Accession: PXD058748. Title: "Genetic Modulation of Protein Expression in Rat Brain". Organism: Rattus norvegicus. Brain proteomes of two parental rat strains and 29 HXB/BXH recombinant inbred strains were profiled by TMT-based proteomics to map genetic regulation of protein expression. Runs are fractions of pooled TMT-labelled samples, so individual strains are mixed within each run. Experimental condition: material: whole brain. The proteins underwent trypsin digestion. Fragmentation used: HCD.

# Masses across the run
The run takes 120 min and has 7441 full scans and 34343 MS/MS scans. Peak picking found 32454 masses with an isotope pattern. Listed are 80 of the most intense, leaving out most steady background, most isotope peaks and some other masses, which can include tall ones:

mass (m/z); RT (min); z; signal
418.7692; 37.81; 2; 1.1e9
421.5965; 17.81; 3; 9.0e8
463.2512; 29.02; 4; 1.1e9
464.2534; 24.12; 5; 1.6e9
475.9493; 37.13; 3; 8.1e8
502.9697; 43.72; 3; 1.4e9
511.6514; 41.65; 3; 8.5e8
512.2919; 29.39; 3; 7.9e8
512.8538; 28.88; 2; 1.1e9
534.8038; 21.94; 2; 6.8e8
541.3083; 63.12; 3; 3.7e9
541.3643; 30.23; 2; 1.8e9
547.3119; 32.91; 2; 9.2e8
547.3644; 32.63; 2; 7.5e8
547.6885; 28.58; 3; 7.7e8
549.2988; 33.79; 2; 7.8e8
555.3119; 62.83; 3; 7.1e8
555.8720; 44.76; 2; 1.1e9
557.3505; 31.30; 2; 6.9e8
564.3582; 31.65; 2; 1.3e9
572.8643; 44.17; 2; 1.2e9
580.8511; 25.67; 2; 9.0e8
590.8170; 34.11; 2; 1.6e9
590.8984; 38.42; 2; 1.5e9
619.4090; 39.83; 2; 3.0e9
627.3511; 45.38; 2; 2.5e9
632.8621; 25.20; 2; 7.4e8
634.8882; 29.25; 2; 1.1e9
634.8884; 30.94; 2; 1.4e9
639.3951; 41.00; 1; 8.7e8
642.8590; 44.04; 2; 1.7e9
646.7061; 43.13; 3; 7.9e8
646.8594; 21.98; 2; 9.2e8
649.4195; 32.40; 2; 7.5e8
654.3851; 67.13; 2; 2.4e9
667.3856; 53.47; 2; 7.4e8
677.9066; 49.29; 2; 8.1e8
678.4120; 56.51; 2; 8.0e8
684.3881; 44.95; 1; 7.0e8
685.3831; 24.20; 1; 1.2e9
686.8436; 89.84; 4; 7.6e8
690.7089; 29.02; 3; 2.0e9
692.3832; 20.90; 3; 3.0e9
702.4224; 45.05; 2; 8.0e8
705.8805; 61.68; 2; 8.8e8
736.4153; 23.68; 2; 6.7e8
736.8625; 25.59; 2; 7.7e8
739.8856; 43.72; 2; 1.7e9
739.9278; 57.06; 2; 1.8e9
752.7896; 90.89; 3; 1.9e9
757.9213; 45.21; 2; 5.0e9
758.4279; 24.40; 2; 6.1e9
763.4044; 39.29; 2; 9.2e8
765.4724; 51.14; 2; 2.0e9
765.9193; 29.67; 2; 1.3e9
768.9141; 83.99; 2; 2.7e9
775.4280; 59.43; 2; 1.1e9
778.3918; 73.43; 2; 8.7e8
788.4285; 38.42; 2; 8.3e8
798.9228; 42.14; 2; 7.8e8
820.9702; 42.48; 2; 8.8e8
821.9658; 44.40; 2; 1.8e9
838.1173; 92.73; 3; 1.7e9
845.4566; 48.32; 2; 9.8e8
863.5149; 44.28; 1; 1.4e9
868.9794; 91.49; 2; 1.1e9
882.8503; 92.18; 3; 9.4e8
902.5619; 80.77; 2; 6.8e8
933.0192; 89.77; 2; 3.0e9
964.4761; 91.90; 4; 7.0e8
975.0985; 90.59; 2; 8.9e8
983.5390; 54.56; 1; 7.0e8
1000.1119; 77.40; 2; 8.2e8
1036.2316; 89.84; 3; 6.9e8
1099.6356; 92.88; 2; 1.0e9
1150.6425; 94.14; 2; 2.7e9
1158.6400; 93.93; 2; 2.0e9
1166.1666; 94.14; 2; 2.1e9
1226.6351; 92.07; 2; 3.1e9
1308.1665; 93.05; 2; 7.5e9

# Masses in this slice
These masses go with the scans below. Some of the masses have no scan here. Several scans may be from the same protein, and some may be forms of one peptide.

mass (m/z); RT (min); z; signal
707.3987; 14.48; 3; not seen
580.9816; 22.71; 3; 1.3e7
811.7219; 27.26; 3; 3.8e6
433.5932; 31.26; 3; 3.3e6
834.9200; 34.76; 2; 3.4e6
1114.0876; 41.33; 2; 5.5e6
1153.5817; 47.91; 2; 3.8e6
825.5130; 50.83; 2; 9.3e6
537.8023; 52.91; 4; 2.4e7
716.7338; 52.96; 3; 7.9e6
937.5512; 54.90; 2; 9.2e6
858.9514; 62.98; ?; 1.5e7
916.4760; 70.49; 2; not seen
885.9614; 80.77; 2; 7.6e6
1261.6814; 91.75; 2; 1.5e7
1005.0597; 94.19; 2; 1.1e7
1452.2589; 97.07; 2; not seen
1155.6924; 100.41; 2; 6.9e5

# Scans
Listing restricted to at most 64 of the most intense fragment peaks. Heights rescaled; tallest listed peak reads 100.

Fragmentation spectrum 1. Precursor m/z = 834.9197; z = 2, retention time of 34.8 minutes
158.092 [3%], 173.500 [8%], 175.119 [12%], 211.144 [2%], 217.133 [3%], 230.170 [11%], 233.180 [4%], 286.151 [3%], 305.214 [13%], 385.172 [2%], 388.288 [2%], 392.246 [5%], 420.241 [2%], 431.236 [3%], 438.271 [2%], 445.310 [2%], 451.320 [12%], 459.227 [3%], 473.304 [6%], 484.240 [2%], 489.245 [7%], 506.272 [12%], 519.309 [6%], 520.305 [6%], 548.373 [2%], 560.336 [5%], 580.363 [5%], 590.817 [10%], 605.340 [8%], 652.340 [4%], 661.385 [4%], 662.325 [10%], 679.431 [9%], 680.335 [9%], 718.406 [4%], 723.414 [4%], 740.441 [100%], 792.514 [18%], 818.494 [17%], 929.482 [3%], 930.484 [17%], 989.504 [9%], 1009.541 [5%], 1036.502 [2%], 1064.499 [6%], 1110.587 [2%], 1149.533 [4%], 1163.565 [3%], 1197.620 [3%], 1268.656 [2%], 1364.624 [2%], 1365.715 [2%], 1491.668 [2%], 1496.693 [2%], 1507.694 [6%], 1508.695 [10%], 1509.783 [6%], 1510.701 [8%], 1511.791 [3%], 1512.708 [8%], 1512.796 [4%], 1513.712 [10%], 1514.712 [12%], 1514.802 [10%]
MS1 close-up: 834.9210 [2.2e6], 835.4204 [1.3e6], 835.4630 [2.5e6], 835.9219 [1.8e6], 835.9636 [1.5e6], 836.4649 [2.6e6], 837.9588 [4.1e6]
Best match: (tmtpro)-SQC(cam)PTGEVPFSR (0.99)
Fragment assignments: 175.12 -> y1, 506.27 -> y4, 605.34 -> y5, 989.50 -> y9, 1149.53 -> y10, 392.25 -> b1, 520.31 -> b2, 680.34 -> b3, 1064.50 -> b7, 1163.57 -> b8, 158.09 -> y1-NH3, 489.25 -> y4-NH3, 662.33 -> b3-H2O, 652.34 -> a3, 1036.50 -> a7, 385.17 -> int. PTGE, 484.24 -> int. PTGEV, 305.21 -> cleaved tag

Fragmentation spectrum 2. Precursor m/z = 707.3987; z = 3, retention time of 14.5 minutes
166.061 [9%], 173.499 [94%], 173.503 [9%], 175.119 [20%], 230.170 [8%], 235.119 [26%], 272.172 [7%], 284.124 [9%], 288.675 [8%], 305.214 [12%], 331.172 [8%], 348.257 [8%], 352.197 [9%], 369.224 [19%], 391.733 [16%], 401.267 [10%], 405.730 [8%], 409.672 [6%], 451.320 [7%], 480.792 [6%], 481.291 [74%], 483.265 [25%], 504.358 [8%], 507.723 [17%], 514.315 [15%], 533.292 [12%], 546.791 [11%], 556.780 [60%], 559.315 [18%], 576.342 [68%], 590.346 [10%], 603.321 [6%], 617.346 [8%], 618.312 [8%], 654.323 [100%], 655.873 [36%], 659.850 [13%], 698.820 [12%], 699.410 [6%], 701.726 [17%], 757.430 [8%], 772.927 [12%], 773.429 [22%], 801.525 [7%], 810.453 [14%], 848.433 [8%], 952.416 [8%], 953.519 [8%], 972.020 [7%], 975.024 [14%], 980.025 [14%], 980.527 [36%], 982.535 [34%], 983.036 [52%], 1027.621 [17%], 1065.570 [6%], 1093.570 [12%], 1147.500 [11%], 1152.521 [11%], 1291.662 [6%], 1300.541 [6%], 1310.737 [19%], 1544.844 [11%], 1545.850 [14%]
Best match: (tmtpro)-RDPHPGEPEK(tmtpro)PPR (0.99)
Fragment assignments: 175.12 -> y1, 272.17 -> y2, 369.22 -> y3, 801.53 -> y4, 401.27 -> y4++, 1027.62 -> y6, 514.32 -> y6++, 1310.74 -> y9, 655.87 -> y9++, 1544.84 -> y11, 772.93 -> y11++, 576.34 -> b2, 288.68 -> b2++, 810.45 -> b4, 405.73 -> b4++, 1093.57 -> b7, 352.20 -> y3-NH3, 559.32 -> b2-NH3, 1065.57 -> a7, 701.73 -> parent-NH3+++, 284.12 -> int. PGE, 305.21 -> cleaved tag, 773.43 -> y11++ 13C, 1545.85 -> y11 13C

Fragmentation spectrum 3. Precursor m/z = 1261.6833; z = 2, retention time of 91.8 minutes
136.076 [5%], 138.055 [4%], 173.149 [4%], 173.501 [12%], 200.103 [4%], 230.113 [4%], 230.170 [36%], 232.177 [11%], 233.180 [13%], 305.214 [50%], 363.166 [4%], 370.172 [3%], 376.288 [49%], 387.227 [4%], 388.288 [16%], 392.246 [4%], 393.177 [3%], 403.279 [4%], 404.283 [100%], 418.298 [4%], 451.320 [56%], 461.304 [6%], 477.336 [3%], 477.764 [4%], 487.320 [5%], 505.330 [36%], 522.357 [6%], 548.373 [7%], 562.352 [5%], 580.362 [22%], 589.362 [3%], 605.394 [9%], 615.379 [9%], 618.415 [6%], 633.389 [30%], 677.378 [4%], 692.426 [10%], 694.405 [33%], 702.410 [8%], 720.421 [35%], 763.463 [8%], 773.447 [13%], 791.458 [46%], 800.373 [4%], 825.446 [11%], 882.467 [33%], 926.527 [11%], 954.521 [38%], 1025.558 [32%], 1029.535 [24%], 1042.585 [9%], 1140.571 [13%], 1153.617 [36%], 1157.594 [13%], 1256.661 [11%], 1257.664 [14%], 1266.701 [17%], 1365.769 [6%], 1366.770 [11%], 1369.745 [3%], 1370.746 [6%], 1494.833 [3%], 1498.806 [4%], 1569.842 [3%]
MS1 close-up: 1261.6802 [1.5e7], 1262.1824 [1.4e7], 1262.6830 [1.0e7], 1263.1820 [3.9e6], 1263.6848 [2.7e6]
Best match: (tmtpro)-VTQSAYAQIVQFGMNEK(tmtpro) (0.99)
Fragment assignments: 451.32 -> y1, 580.36 -> y2, 694.41 -> y3, 825.45 -> y4, 882.47 -> y5, 1029.54 -> y6, 1157.59 -> y7, 1256.66 -> y8, 1369.75 -> y9, 404.28 -> b1, 505.33 -> b2, 633.39 -> b3, 720.42 -> b4, 791.46 -> b5, 954.52 -> b6, 1025.56 -> b7, 1153.62 -> b8, 1266.70 -> b9, 1365.77 -> b10, 562.35 -> y2-H2O, 677.38 -> y3-NH3, 1140.57 -> y7-NH3, 487.32 -> b2-H2O, 615.38 -> b3-H2O, 702.41 -> b4-H2O, 773.45 -> b5-H2O, 376.29 -> a1, 477.34 -> a2, 605.39 -> a3, 692.43 -> a4, 763.46 -> a5, 926.53 -> a6, 200.10 -> int. AQ, 230.11 -> int. TQ, 363.17 -> int. YAQ, 393.18 -> int. SAYA, 136.08 -> Imm-Y, 305.21 -> cleaved tag, 1257.66 -> y8 13C, 1370.75 -> y9 13C

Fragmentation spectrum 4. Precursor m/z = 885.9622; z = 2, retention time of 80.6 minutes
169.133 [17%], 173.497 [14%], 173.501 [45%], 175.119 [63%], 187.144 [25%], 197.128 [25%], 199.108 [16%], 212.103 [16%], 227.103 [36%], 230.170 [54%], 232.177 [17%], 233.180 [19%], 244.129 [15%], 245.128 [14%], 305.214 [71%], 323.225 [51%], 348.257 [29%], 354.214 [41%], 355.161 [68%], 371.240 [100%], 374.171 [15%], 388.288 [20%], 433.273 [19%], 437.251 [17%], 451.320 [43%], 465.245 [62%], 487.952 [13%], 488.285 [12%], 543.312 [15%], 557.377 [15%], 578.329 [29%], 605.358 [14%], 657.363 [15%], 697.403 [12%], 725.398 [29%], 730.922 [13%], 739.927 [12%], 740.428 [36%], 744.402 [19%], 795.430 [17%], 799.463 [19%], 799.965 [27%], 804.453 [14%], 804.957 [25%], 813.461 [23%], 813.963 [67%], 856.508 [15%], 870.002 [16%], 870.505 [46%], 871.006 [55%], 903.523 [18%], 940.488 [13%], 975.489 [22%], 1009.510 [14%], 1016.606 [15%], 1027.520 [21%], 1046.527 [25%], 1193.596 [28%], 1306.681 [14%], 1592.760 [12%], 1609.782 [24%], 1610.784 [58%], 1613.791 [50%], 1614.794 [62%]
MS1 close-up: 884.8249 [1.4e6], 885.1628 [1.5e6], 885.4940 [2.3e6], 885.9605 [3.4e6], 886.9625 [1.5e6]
Best match: (tmtpro)-C(cam)LFASGSPFEPVR (0.99)
Fragment assignments: 175.12 -> y1, 371.24 -> y3, 744.40 -> y6, 975.49 -> y9, 1046.53 -> y10, 1193.60 -> y11, 1306.68 -> y12, 465.25 -> b1, 578.33 -> b2, 725.40 -> b3, 940.49 -> b6, 1027.52 -> b7, 354.21 -> y3-NH3, 1009.51 -> b7-H2O, 437.25 -> a1, 697.40 -> a3, 374.17 -> int. PFE, 305.21 -> cleaved tag

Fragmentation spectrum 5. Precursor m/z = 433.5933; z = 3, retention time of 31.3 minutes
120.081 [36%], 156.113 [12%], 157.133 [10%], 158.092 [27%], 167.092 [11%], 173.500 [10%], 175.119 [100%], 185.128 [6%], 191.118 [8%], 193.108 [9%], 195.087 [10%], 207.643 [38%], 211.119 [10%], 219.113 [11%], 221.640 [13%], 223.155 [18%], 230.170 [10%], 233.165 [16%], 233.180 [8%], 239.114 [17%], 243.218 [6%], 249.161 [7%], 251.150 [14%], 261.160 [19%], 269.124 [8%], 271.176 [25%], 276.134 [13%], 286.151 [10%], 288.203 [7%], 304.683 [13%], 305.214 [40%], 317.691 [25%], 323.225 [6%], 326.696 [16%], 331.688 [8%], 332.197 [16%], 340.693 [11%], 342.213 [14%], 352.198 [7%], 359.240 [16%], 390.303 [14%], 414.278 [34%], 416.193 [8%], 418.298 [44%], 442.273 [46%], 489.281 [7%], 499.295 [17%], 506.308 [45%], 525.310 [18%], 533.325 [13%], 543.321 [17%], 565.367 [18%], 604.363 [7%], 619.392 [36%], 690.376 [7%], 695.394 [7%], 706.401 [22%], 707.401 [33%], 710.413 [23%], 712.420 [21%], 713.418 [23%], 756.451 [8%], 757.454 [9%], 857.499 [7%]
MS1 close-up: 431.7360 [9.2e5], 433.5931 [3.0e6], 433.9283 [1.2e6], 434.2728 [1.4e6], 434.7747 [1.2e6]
Best match: (tmtpro)-HTHLFALR (0.99)
Fragment assignments: 175.12 -> y1, 288.20 -> y2, 359.24 -> y3, 506.31 -> y4, 619.39 -> y5, 756.45 -> y6, 857.50 -> y7, 442.27 -> b1, 221.64 -> b1++, 543.32 -> b2, 340.69 -> b3++, 158.09 -> y1-NH3, 271.18 -> y2-NH3, 342.21 -> y3-NH3, 489.28 -> y4-NH3, 525.31 -> b2-H2O, 331.69 -> b3-H2O++, 414.28 -> a1, 157.13 -> int. AL-CO, 185.13 -> int. AL, 191.12 -> int. FA-CO, 211.12 -> int. TH-CO, 219.11 -> int. FA, 223.16 -> int. HL-CO, 233.17 -> int. LF-CO, 239.11 -> int. TH, 251.15 -> int. HL, 261.16 -> int. LF, 332.20 -> int. LFA, 352.20 -> int. THL, 120.08 -> Imm-F, 305.21 -> cleaved tag

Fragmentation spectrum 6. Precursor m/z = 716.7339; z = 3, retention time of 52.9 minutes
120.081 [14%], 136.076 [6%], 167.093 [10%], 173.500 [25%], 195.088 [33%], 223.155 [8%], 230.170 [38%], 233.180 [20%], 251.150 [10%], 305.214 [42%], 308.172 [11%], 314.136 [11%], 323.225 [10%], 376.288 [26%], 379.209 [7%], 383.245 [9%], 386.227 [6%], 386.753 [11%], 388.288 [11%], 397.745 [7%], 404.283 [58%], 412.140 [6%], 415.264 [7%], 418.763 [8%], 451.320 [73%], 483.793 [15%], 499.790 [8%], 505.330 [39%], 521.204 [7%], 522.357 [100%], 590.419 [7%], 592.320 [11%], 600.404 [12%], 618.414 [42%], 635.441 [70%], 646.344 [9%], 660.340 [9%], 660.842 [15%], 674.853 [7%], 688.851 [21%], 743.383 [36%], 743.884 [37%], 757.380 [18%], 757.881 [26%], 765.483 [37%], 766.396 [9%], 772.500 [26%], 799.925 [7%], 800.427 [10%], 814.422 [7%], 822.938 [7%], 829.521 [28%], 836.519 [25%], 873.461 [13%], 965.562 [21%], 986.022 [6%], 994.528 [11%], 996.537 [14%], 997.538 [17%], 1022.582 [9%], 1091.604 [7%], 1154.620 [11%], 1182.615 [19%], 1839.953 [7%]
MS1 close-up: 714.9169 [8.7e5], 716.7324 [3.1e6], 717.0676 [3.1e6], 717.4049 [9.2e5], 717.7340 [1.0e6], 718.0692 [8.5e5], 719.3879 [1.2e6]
Best match: (tmtpro)-VTIFAEGC(cam)HGHLAK(tmtpro) (0.99)
Fragment assignments: 451.32 -> y1, 522.36 -> y2, 635.44 -> y3, 772.50 -> y4, 386.75 -> y4++, 829.52 -> y5, 415.26 -> y5++, 483.79 -> y6++, 592.32 -> y8++, 404.28 -> b1, 505.33 -> b2, 618.41 -> b3, 765.48 -> b4, 836.52 -> b5, 965.56 -> b6, 1022.58 -> b7, 1182.62 -> b8, 660.34 -> b9++, 688.85 -> b10++, 757.38 -> b11++, 600.40 -> b3-H2O, 376.29 -> a1, 590.42 -> a3, 1154.62 -> a8, 167.09 -> int. HG-CO, 195.09 -> int. HG, 223.16 -> int. HL-CO, 251.15 -> int. HL, 308.17 -> int. GHL, 379.21 -> int. GHLA, 412.14 -> int. GC(cam)HG, 120.08 -> Imm-F, 305.21 -> cleaved tag, 757.88 -> b11++ 13C

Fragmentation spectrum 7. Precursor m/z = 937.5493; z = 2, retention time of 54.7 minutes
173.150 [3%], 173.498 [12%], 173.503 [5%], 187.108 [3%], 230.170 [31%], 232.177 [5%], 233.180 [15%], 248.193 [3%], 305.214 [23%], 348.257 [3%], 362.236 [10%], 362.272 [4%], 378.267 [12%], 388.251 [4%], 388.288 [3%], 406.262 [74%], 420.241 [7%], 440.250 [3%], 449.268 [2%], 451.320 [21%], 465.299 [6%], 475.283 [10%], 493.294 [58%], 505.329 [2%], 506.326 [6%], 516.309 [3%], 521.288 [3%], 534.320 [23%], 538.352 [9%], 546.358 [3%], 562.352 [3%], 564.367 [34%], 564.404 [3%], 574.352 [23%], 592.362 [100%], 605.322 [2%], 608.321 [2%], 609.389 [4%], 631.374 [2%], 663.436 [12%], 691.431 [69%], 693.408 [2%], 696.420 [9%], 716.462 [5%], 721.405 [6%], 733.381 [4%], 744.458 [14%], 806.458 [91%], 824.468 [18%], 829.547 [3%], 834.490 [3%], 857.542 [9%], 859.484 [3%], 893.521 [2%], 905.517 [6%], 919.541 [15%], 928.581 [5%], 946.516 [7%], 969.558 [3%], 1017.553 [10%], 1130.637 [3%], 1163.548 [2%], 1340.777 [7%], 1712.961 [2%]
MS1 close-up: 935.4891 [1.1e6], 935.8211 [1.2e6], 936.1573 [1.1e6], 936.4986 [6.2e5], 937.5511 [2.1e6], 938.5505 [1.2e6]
Best match: (tmtpro)-TQPLIASYSASK(tmtpro) (0.99)
Fragment assignments: 451.32 -> y1, 538.35 -> y2, 609.39 -> y3, 696.42 -> y4, 859.48 -> y5, 946.52 -> y6, 1017.55 -> y7, 1130.64 -> y8, 1340.78 -> y10, 406.26 -> b1, 534.32 -> b2, 631.37 -> b3, 744.46 -> b4, 857.54 -> b5, 928.58 -> b6, 592.36 -> y3-NH3, 516.31 -> b2-H2O, 378.27 -> a1, 506.33 -> a2, 716.46 -> a4, 829.55 -> a5, 305.21 -> cleaved tag
Probably co-isolated: (tmtpro)-DNAGAATEEFIK(tmtpro) (2+, m/z 937.51): 564.40 -> y2, 605.32 -> b3, 733.38 -> b5, 969.56 -> y5, 1163.55 -> b9

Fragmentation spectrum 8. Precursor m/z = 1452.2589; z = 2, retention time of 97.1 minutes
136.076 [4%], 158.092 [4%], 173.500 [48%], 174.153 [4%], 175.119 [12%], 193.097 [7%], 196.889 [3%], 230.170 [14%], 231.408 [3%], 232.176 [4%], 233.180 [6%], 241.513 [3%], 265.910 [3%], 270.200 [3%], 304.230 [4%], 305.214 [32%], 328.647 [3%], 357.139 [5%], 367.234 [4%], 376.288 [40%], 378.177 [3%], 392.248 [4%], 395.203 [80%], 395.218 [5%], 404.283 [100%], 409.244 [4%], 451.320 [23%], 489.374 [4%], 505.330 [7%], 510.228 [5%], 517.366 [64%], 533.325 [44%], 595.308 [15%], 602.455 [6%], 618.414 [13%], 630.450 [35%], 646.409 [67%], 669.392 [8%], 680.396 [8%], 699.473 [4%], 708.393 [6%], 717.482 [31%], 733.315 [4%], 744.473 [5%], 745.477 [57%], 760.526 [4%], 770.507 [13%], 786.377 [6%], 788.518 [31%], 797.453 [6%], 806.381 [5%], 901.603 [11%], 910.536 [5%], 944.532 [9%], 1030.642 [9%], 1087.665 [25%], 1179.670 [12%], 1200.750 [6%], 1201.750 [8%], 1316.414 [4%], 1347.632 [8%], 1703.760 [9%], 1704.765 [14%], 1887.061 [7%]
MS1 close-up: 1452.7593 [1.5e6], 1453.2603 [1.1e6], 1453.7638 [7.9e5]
Best match: (tmtpro)-VLLSAIEGIPGSDYVNANYIDGYR (0.99)
Fragment assignments: 175.12 -> y1, 395.20 -> y3, 510.23 -> y4, 786.38 -> y6, 1347.63 -> y11, 1703.76 -> y15, 404.28 -> b1, 517.37 -> b2, 630.45 -> b3, 717.48 -> b4, 788.52 -> b5, 901.60 -> b6, 1030.64 -> b7, 1087.67 -> b8, 1200.75 -> b9, 158.09 -> y1-NH3, 378.18 -> y3-NH3, 699.47 -> b4-H2O, 770.51 -> b5-H2O, 376.29 -> a1, 489.37 -> a2, 602.46 -> a3, 760.53 -> a5, 357.14 -> int. PGSD, 136.08 -> Imm-Y, 305.21 -> cleaved tag, 1201.75 -> b9 13C, 1704.77 -> y15 13C

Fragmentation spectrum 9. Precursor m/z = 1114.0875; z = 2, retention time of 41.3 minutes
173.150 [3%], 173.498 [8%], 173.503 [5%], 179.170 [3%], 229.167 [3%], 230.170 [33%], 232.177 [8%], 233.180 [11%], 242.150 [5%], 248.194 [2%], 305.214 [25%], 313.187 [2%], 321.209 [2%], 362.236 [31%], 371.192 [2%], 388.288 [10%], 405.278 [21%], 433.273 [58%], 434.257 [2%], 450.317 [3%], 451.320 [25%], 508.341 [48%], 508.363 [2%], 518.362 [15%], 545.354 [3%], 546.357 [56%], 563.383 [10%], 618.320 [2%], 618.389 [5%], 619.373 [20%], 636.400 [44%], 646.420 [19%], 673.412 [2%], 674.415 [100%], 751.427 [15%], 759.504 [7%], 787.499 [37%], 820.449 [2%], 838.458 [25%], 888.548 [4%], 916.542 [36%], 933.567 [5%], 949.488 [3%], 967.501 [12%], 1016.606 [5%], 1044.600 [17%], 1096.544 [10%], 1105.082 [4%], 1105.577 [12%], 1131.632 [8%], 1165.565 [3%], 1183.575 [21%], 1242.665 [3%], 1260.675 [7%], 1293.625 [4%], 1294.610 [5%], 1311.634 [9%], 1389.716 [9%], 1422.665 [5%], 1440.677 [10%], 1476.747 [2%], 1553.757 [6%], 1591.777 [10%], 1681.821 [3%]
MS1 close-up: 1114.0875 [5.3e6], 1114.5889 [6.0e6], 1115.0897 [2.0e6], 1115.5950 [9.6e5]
Best match: (tmtpro)-GALQIEQSEESDQGK(tmtpro) (0.99)
Fragment assignments: 451.32 -> y1, 508.34 -> y2, 636.40 -> y3, 751.43 -> y4, 838.46 -> y5, 967.50 -> y6, 1096.54 -> y7, 1183.58 -> y8, 1311.63 -> y9, 1440.68 -> y10, 1553.76 -> y11, 1681.82 -> y12, 362.24 -> b1, 433.27 -> b2, 546.36 -> b3, 674.42 -> b4, 787.50 -> b5, 916.54 -> b6, 1044.60 -> b7, 1131.63 -> b8, 1260.68 -> b9, 1389.72 -> b10, 1476.75 -> b11, 1591.78 -> b12, 618.39 -> y3-H2O, 619.37 -> y3-NH3, 820.45 -> y5-H2O, 949.49 -> y6-H2O, 1165.57 -> y8-H2O, 1293.63 -> y9-H2O, 1294.61 -> y9-NH3, 1422.67 -> y10-H2O, 1242.67 -> b9-H2O, 405.28 -> a2, 518.36 -> a3, 646.42 -> a4, 759.50 -> a5, 888.55 -> a6, 1016.61 -> a7, 1105.08 -> parent-H2O++, 1105.58 -> parent-NH3++, 242.15 -> int. LQ, 313.19 -> int. ALQ, 371.19 -> int. QIE, 305.21 -> cleaved tag

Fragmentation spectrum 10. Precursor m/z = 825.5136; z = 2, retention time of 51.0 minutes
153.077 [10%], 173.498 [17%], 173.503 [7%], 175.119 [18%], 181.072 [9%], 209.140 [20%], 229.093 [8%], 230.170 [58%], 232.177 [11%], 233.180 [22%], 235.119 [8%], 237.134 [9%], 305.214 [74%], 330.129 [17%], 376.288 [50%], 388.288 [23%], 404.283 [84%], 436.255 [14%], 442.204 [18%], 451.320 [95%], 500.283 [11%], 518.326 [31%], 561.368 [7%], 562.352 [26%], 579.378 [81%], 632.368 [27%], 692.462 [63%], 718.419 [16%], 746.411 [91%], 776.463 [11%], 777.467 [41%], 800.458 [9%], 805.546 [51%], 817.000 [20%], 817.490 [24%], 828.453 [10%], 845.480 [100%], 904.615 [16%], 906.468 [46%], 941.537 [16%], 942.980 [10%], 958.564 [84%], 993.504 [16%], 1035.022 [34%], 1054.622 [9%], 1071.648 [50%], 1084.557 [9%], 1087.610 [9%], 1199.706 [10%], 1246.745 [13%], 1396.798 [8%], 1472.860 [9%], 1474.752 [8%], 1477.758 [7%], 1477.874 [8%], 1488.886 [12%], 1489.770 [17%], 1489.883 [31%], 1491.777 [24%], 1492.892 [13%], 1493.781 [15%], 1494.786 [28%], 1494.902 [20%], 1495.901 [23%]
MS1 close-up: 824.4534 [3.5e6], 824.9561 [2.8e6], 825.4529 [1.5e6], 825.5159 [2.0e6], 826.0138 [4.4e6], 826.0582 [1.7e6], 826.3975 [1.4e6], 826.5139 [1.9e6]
Best match: (tmtpro)-VNNNVLIQK(tmtpro) (0.99)
Fragment assignments: 451.32 -> y1, 579.38 -> y2, 692.46 -> y3, 805.55 -> y4, 904.62 -> y5, 1246.75 -> y8, 404.28 -> b1, 518.33 -> b2, 632.37 -> b3, 746.41 -> b4, 845.48 -> b5, 958.56 -> b6, 1071.65 -> b7, 1199.71 -> b8, 561.37 -> y2-H2O, 562.35 -> y2-NH3, 828.45 -> b5-NH3, 941.54 -> b6-NH3, 1054.62 -> b7-NH3, 376.29 -> a1, 718.42 -> a4, 817.49 -> a5, 817.00 -> parent-NH3++, 229.09 -> int. NN, 442.20 -> int. NNNV, 305.21 -> cleaved tag

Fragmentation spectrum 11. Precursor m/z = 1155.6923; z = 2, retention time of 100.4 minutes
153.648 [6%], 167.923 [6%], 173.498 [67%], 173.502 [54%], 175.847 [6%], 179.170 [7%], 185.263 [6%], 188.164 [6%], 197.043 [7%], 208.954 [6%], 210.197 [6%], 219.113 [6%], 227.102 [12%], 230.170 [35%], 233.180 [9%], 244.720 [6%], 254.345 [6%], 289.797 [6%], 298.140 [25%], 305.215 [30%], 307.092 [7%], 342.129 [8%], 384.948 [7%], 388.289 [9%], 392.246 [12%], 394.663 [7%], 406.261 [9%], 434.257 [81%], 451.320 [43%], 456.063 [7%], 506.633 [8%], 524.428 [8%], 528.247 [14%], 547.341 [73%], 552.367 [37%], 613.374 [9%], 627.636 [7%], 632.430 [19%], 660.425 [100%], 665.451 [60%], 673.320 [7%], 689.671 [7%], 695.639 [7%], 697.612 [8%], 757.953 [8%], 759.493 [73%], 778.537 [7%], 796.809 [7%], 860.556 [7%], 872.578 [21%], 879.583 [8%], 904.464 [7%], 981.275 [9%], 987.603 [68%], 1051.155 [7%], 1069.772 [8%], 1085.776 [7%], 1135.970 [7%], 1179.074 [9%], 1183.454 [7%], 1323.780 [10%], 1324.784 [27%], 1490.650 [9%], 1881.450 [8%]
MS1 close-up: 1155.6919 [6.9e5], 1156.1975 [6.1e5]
Best match: (tmtpro)-ELLVLDPEAFTILTK(tmtpro) (0.99)
Fragment assignments: 451.32 -> y1, 552.37 -> y2, 665.45 -> y3, 778.54 -> y4, 879.58 -> y5, 1323.78 -> y9, 434.26 -> b1, 547.34 -> b2, 660.43 -> b3, 759.49 -> b4, 872.58 -> b5, 987.60 -> b6, 406.26 -> a1, 632.43 -> a3, 219.11 -> int. AF, 227.10 -> int. PE, 298.14 -> int. PEA, 342.13 -> int. DPE, 305.22 -> cleaved tag

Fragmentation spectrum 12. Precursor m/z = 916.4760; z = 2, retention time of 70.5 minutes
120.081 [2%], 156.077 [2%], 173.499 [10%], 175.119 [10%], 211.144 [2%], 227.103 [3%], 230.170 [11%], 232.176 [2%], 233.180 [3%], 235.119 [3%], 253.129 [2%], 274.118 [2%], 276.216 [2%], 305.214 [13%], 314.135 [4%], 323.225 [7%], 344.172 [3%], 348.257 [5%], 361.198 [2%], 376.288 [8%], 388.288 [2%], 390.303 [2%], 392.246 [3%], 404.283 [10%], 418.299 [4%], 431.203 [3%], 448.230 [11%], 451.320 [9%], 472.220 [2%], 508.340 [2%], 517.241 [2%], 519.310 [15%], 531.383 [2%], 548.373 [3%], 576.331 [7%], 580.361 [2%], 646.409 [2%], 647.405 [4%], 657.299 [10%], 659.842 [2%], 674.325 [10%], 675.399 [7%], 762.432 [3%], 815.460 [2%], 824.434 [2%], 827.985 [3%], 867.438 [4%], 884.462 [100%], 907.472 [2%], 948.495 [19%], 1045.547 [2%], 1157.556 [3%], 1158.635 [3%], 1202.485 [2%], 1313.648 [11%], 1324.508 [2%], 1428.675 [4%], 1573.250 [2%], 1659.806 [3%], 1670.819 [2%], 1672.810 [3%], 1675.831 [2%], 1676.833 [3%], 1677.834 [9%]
Best match: (tmtpro)-VDGVSADPIPESWR (0.99)
Fragment assignments: 175.12 -> y1, 361.20 -> y2, 448.23 -> y3, 674.33 -> y5, 884.46 -> y7, 1157.56 -> y10, 1313.65 -> y12, 1428.68 -> y13, 404.28 -> b1, 519.31 -> b2, 576.33 -> b3, 675.40 -> b4, 762.43 -> b5, 948.50 -> b7, 1045.55 -> b8, 1158.64 -> b9, 344.17 -> y2-NH3, 431.20 -> y3-NH3, 657.30 -> y5-NH3, 867.44 -> y7-NH3, 815.46 -> b6-H2O, 376.29 -> a1, 647.41 -> a4, 907.47 -> parent-H2O++, 211.14 -> int. PI, 227.10 -> int. PE, 274.12 -> int. SW, 314.14 -> int. PES, 305.21 -> cleaved tag

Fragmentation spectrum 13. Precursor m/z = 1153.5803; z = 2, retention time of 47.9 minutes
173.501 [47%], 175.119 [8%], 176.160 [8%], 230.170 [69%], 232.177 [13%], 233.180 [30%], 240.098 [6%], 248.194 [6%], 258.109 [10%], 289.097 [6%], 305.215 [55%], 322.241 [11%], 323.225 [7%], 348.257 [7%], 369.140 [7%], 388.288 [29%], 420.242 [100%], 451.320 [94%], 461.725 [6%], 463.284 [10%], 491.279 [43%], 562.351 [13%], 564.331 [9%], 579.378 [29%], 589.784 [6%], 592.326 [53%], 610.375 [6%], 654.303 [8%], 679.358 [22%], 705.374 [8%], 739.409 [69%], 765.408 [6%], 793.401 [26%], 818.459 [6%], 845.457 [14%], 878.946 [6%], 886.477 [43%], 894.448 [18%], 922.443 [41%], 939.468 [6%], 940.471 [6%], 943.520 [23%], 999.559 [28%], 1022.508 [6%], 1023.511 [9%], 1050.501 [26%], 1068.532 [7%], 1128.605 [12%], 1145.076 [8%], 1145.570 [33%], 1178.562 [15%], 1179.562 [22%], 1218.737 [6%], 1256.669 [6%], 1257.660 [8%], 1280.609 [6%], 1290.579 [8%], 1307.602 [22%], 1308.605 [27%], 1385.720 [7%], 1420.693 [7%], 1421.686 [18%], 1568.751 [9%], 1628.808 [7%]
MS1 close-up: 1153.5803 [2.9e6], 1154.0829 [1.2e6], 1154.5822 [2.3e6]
Best match: (tmtpro)-DATSNEQQELFC(cam)QK(tmtpro) (0.99)
Fragment assignments: 451.32 -> y1, 579.38 -> y2, 739.41 -> y3, 886.48 -> y4, 999.56 -> y5, 1128.61 -> y6, 1256.67 -> y7, 420.24 -> b1, 491.28 -> b2, 592.33 -> b3, 679.36 -> b4, 793.40 -> b5, 922.44 -> b6, 1050.50 -> b7, 1178.56 -> b8, 1307.60 -> b9, 1420.69 -> b10, 562.35 -> y2-NH3, 1290.58 -> b9-NH3, 463.28 -> a2, 564.33 -> a3, 765.41 -> a5, 894.45 -> a6, 1022.51 -> a7, 1145.08 -> parent-NH3++, 240.10 -> int. EQ-H2O, 258.11 -> int. EQ, 289.10 -> int. C(cam)Q, 305.22 -> cleaved tag, 1179.56 -> b8 13C, 1308.61 -> b9 13C

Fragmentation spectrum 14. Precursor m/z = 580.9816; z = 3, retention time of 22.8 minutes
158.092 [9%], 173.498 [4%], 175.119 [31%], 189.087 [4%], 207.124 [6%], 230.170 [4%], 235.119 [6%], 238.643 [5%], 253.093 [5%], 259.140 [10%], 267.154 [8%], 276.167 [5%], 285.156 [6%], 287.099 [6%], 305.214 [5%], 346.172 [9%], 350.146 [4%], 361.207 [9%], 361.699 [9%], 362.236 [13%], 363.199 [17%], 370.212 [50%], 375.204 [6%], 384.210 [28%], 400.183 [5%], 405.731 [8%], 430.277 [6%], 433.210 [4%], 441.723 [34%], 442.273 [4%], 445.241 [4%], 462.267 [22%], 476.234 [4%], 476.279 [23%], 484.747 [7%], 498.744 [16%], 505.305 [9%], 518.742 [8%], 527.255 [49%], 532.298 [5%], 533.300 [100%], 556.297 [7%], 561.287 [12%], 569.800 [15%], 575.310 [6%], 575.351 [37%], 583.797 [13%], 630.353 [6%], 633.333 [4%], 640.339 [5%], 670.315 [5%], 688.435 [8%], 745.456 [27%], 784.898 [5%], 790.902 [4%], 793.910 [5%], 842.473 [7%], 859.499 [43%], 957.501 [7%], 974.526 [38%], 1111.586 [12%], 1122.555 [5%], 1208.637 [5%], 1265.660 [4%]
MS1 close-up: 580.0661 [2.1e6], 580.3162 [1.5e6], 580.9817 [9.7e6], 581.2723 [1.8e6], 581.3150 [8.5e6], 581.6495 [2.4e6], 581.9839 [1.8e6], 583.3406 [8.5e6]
Best match: (tmtpro)-GNGPHDNGIIVSTR (0.99)
Fragment assignments: 175.12 -> y1, 276.17 -> y2, 363.20 -> y3, 462.27 -> y4, 575.35 -> y5, 688.44 -> y6, 745.46 -> y7, 859.50 -> y8, 974.53 -> y9, 1111.59 -> y10, 556.30 -> y10++, 1208.64 -> y11, 1265.66 -> y12, 633.33 -> y12++, 362.24 -> b1, 476.28 -> b2, 533.30 -> b3, 630.35 -> b4, 384.21 -> b5++, 441.72 -> b6++, 498.74 -> b7++, 527.26 -> b8++, 583.80 -> b9++, 640.34 -> b10++, 158.09 -> y1-NH3, 259.14 -> y2-NH3, 346.17 -> y3-NH3, 445.24 -> y4-NH3, 842.47 -> y8-NH3, 957.50 -> y9-NH3, 375.20 -> b5-H2O++, 433.21 -> b6-NH3++, 518.74 -> b8-NH3++, 505.31 -> a3, 575.31 -> parent-NH3+++, 189.09 -> int. ST, 207.12 -> int. PH-CO, 235.12 -> int. PH, 253.09 -> int. HD, 285.16 -> int. NGI, 287.10 -> int. DNG, 350.15 -> int. PHD, 400.18 -> int. DNGI, 305.21 -> cleaved tag

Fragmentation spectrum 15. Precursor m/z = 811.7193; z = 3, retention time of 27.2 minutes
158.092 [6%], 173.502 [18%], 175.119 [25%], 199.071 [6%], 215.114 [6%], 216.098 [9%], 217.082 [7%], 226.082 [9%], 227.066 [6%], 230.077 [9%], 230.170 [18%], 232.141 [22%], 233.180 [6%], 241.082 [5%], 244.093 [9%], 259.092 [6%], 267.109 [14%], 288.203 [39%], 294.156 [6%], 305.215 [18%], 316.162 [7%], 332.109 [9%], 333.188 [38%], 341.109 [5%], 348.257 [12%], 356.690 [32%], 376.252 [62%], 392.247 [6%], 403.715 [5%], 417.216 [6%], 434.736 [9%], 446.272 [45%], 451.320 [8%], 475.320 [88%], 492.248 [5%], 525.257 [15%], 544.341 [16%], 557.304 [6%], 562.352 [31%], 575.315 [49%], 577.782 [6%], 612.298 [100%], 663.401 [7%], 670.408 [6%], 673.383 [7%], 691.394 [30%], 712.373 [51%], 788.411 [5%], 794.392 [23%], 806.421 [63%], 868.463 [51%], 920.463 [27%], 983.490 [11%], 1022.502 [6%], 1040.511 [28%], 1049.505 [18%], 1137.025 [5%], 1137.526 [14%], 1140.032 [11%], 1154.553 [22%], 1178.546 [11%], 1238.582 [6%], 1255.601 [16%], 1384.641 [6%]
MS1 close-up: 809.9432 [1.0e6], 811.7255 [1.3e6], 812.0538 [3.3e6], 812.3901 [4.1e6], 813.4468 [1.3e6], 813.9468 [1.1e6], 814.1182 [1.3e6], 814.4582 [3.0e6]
Best match: (tmtpro)-AVSEDNEETNGDGVHEITGR (0.99)
Fragment assignments: 175.12 -> y1, 232.14 -> y2, 333.19 -> y3, 446.27 -> y4, 575.32 -> y5, 712.37 -> y6, 356.69 -> y6++, 868.46 -> y8, 434.74 -> y8++, 983.49 -> y9, 492.25 -> y9++, 1040.51 -> y10, 1154.55 -> y11, 577.78 -> y11++, 1255.60 -> y12, 1384.64 -> y13, 376.25 -> b1, 475.32 -> b2, 562.35 -> b3, 691.39 -> b4, 806.42 -> b5, 920.46 -> b6, 1049.51 -> b7, 1178.55 -> b8, 158.09 -> y1-NH3, 215.11 -> y2-NH3, 316.16 -> y3-NH3, 557.30 -> y5-H2O, 1022.50 -> y10-H2O, 1137.53 -> y11-NH3, 1238.58 -> y12-NH3, 544.34 -> b3-H2O, 673.38 -> b4-H2O, 788.41 -> b5-H2O, 348.26 -> a1, 663.40 -> a4, 199.07 -> int. SE-H2O, 216.10 -> int. TN, 217.08 -> int. SE, 226.08 -> int. NE-H2O, 230.08 -> int. DN, 241.08 -> int. EE-H2O, 244.09 -> int. NE, 259.09 -> int. EE, 267.11 -> int. HE, 294.16 -> int. GVH, 332.11 -> int. SED, 305.22 -> cleaved tag

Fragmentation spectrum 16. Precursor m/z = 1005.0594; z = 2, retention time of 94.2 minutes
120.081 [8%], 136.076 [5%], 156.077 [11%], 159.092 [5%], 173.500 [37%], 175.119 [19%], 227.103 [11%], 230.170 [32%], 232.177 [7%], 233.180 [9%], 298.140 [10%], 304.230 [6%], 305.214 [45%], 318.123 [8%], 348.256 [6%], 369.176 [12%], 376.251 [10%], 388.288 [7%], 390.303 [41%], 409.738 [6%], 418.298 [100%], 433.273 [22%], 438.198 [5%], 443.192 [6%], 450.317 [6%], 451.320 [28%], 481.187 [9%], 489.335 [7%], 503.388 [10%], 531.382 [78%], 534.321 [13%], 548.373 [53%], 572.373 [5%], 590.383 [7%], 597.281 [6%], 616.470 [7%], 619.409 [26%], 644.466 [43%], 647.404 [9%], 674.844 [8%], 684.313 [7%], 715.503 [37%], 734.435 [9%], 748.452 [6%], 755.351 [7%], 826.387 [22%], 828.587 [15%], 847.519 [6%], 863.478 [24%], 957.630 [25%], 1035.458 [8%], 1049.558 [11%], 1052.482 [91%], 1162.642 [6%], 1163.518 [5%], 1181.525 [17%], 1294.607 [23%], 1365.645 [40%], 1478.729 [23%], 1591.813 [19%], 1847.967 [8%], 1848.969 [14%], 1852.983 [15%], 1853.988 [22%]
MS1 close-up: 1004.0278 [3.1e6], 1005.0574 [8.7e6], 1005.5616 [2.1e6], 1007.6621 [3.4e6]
Best match: (tmtpro)-LLIALEPEAASVYC(cam)R (0.99)
Fragment assignments: 175.12 -> y1, 597.28 -> y4, 684.31 -> y5, 755.35 -> y6, 826.39 -> y7, 1052.48 -> y9, 1181.53 -> y10, 1294.61 -> y11, 1365.65 -> y12, 1478.73 -> y13, 1591.81 -> y14, 418.30 -> b1, 531.38 -> b2, 644.47 -> b3, 715.50 -> b4, 828.59 -> b5, 957.63 -> b6, 318.12 -> y2-NH3, 481.19 -> y3-NH3, 1035.46 -> y9-NH3, 1163.52 -> y10-H2O, 390.30 -> a1, 503.39 -> a2, 616.47 -> a3, 227.10 -> int. EP, 298.14 -> int. PEA, 369.18 -> int. PEAA, 136.08 -> Imm-Y, 305.21 -> cleaved tag

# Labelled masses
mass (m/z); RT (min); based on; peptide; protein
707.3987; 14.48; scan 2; (tmtpro)-RDPHPGEPEK(tmtpro)PPR; Myef2
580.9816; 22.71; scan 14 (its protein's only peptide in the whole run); (tmtpro)-GNGPHDNGIIVSTR; Plxnb2 (rests on one peptide)
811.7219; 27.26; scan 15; (tmtpro)-AVSEDNEETNGDGVHEITGR; Ahi1
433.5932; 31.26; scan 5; (tmtpro)-HTHLFALR; Map1
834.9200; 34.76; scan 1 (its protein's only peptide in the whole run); (tmtpro)-SQC(cam)PTGEVPFSR; Dennd4c (rests on one peptide)
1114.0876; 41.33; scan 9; (tmtpro)-GALQIEQSEESDQGK(tmtpro); Ptprd
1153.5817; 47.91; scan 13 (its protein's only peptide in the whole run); (tmtpro)-DATSNEQQELFC(cam)QK(tmtpro); Ppp2r5a (rests on one peptide)
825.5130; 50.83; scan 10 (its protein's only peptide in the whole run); (tmtpro)-VNNNVLIQK(tmtpro); Gdpd1 (rests on one peptide)
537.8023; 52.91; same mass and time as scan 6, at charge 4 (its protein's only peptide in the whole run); (tmtpro)-VTIFAEGC(cam)HGHLAK(tmtpro); Etfdh (rests on one peptide)
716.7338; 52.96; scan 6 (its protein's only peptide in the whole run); (tmtpro)-VTIFAEGC(cam)HGHLAK(tmtpro); Etfdh (rests on one peptide)
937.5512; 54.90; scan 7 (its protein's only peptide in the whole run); (tmtpro)-TQPLIASYSASK(tmtpro); Hsd11b1 (rests on one peptide)
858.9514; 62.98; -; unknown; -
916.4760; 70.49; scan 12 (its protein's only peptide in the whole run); (tmtpro)-VDGVSADPIPESWR; Slc27a2 (rests on one peptide)
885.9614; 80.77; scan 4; (tmtpro)-C(cam)LFASGSPFEPVR; Me2
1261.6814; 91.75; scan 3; (tmtpro)-VTQSAYAQIVQFGMNEK(tmtpro); Afg3l2
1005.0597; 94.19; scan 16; (tmtpro)-LLIALEPEAASVYC(cam)R; a variant or close relative of Hspa12a
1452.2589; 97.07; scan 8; (tmtpro)-VLLSAIEGIPGSDYVNANYIDGYR; Ptprd
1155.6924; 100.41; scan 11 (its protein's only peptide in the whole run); (tmtpro)-ELLVLDPEAFTILTK(tmtpro); Bbs1 (rests on one peptide)

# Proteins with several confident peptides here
- Scans 8 and 9: 2 peptides of protein-tyrosine-phosphatase (Ptprd, A0ABK0LD14). These scans cover residues 194-208 and 1414-1437 of its 1929 residues.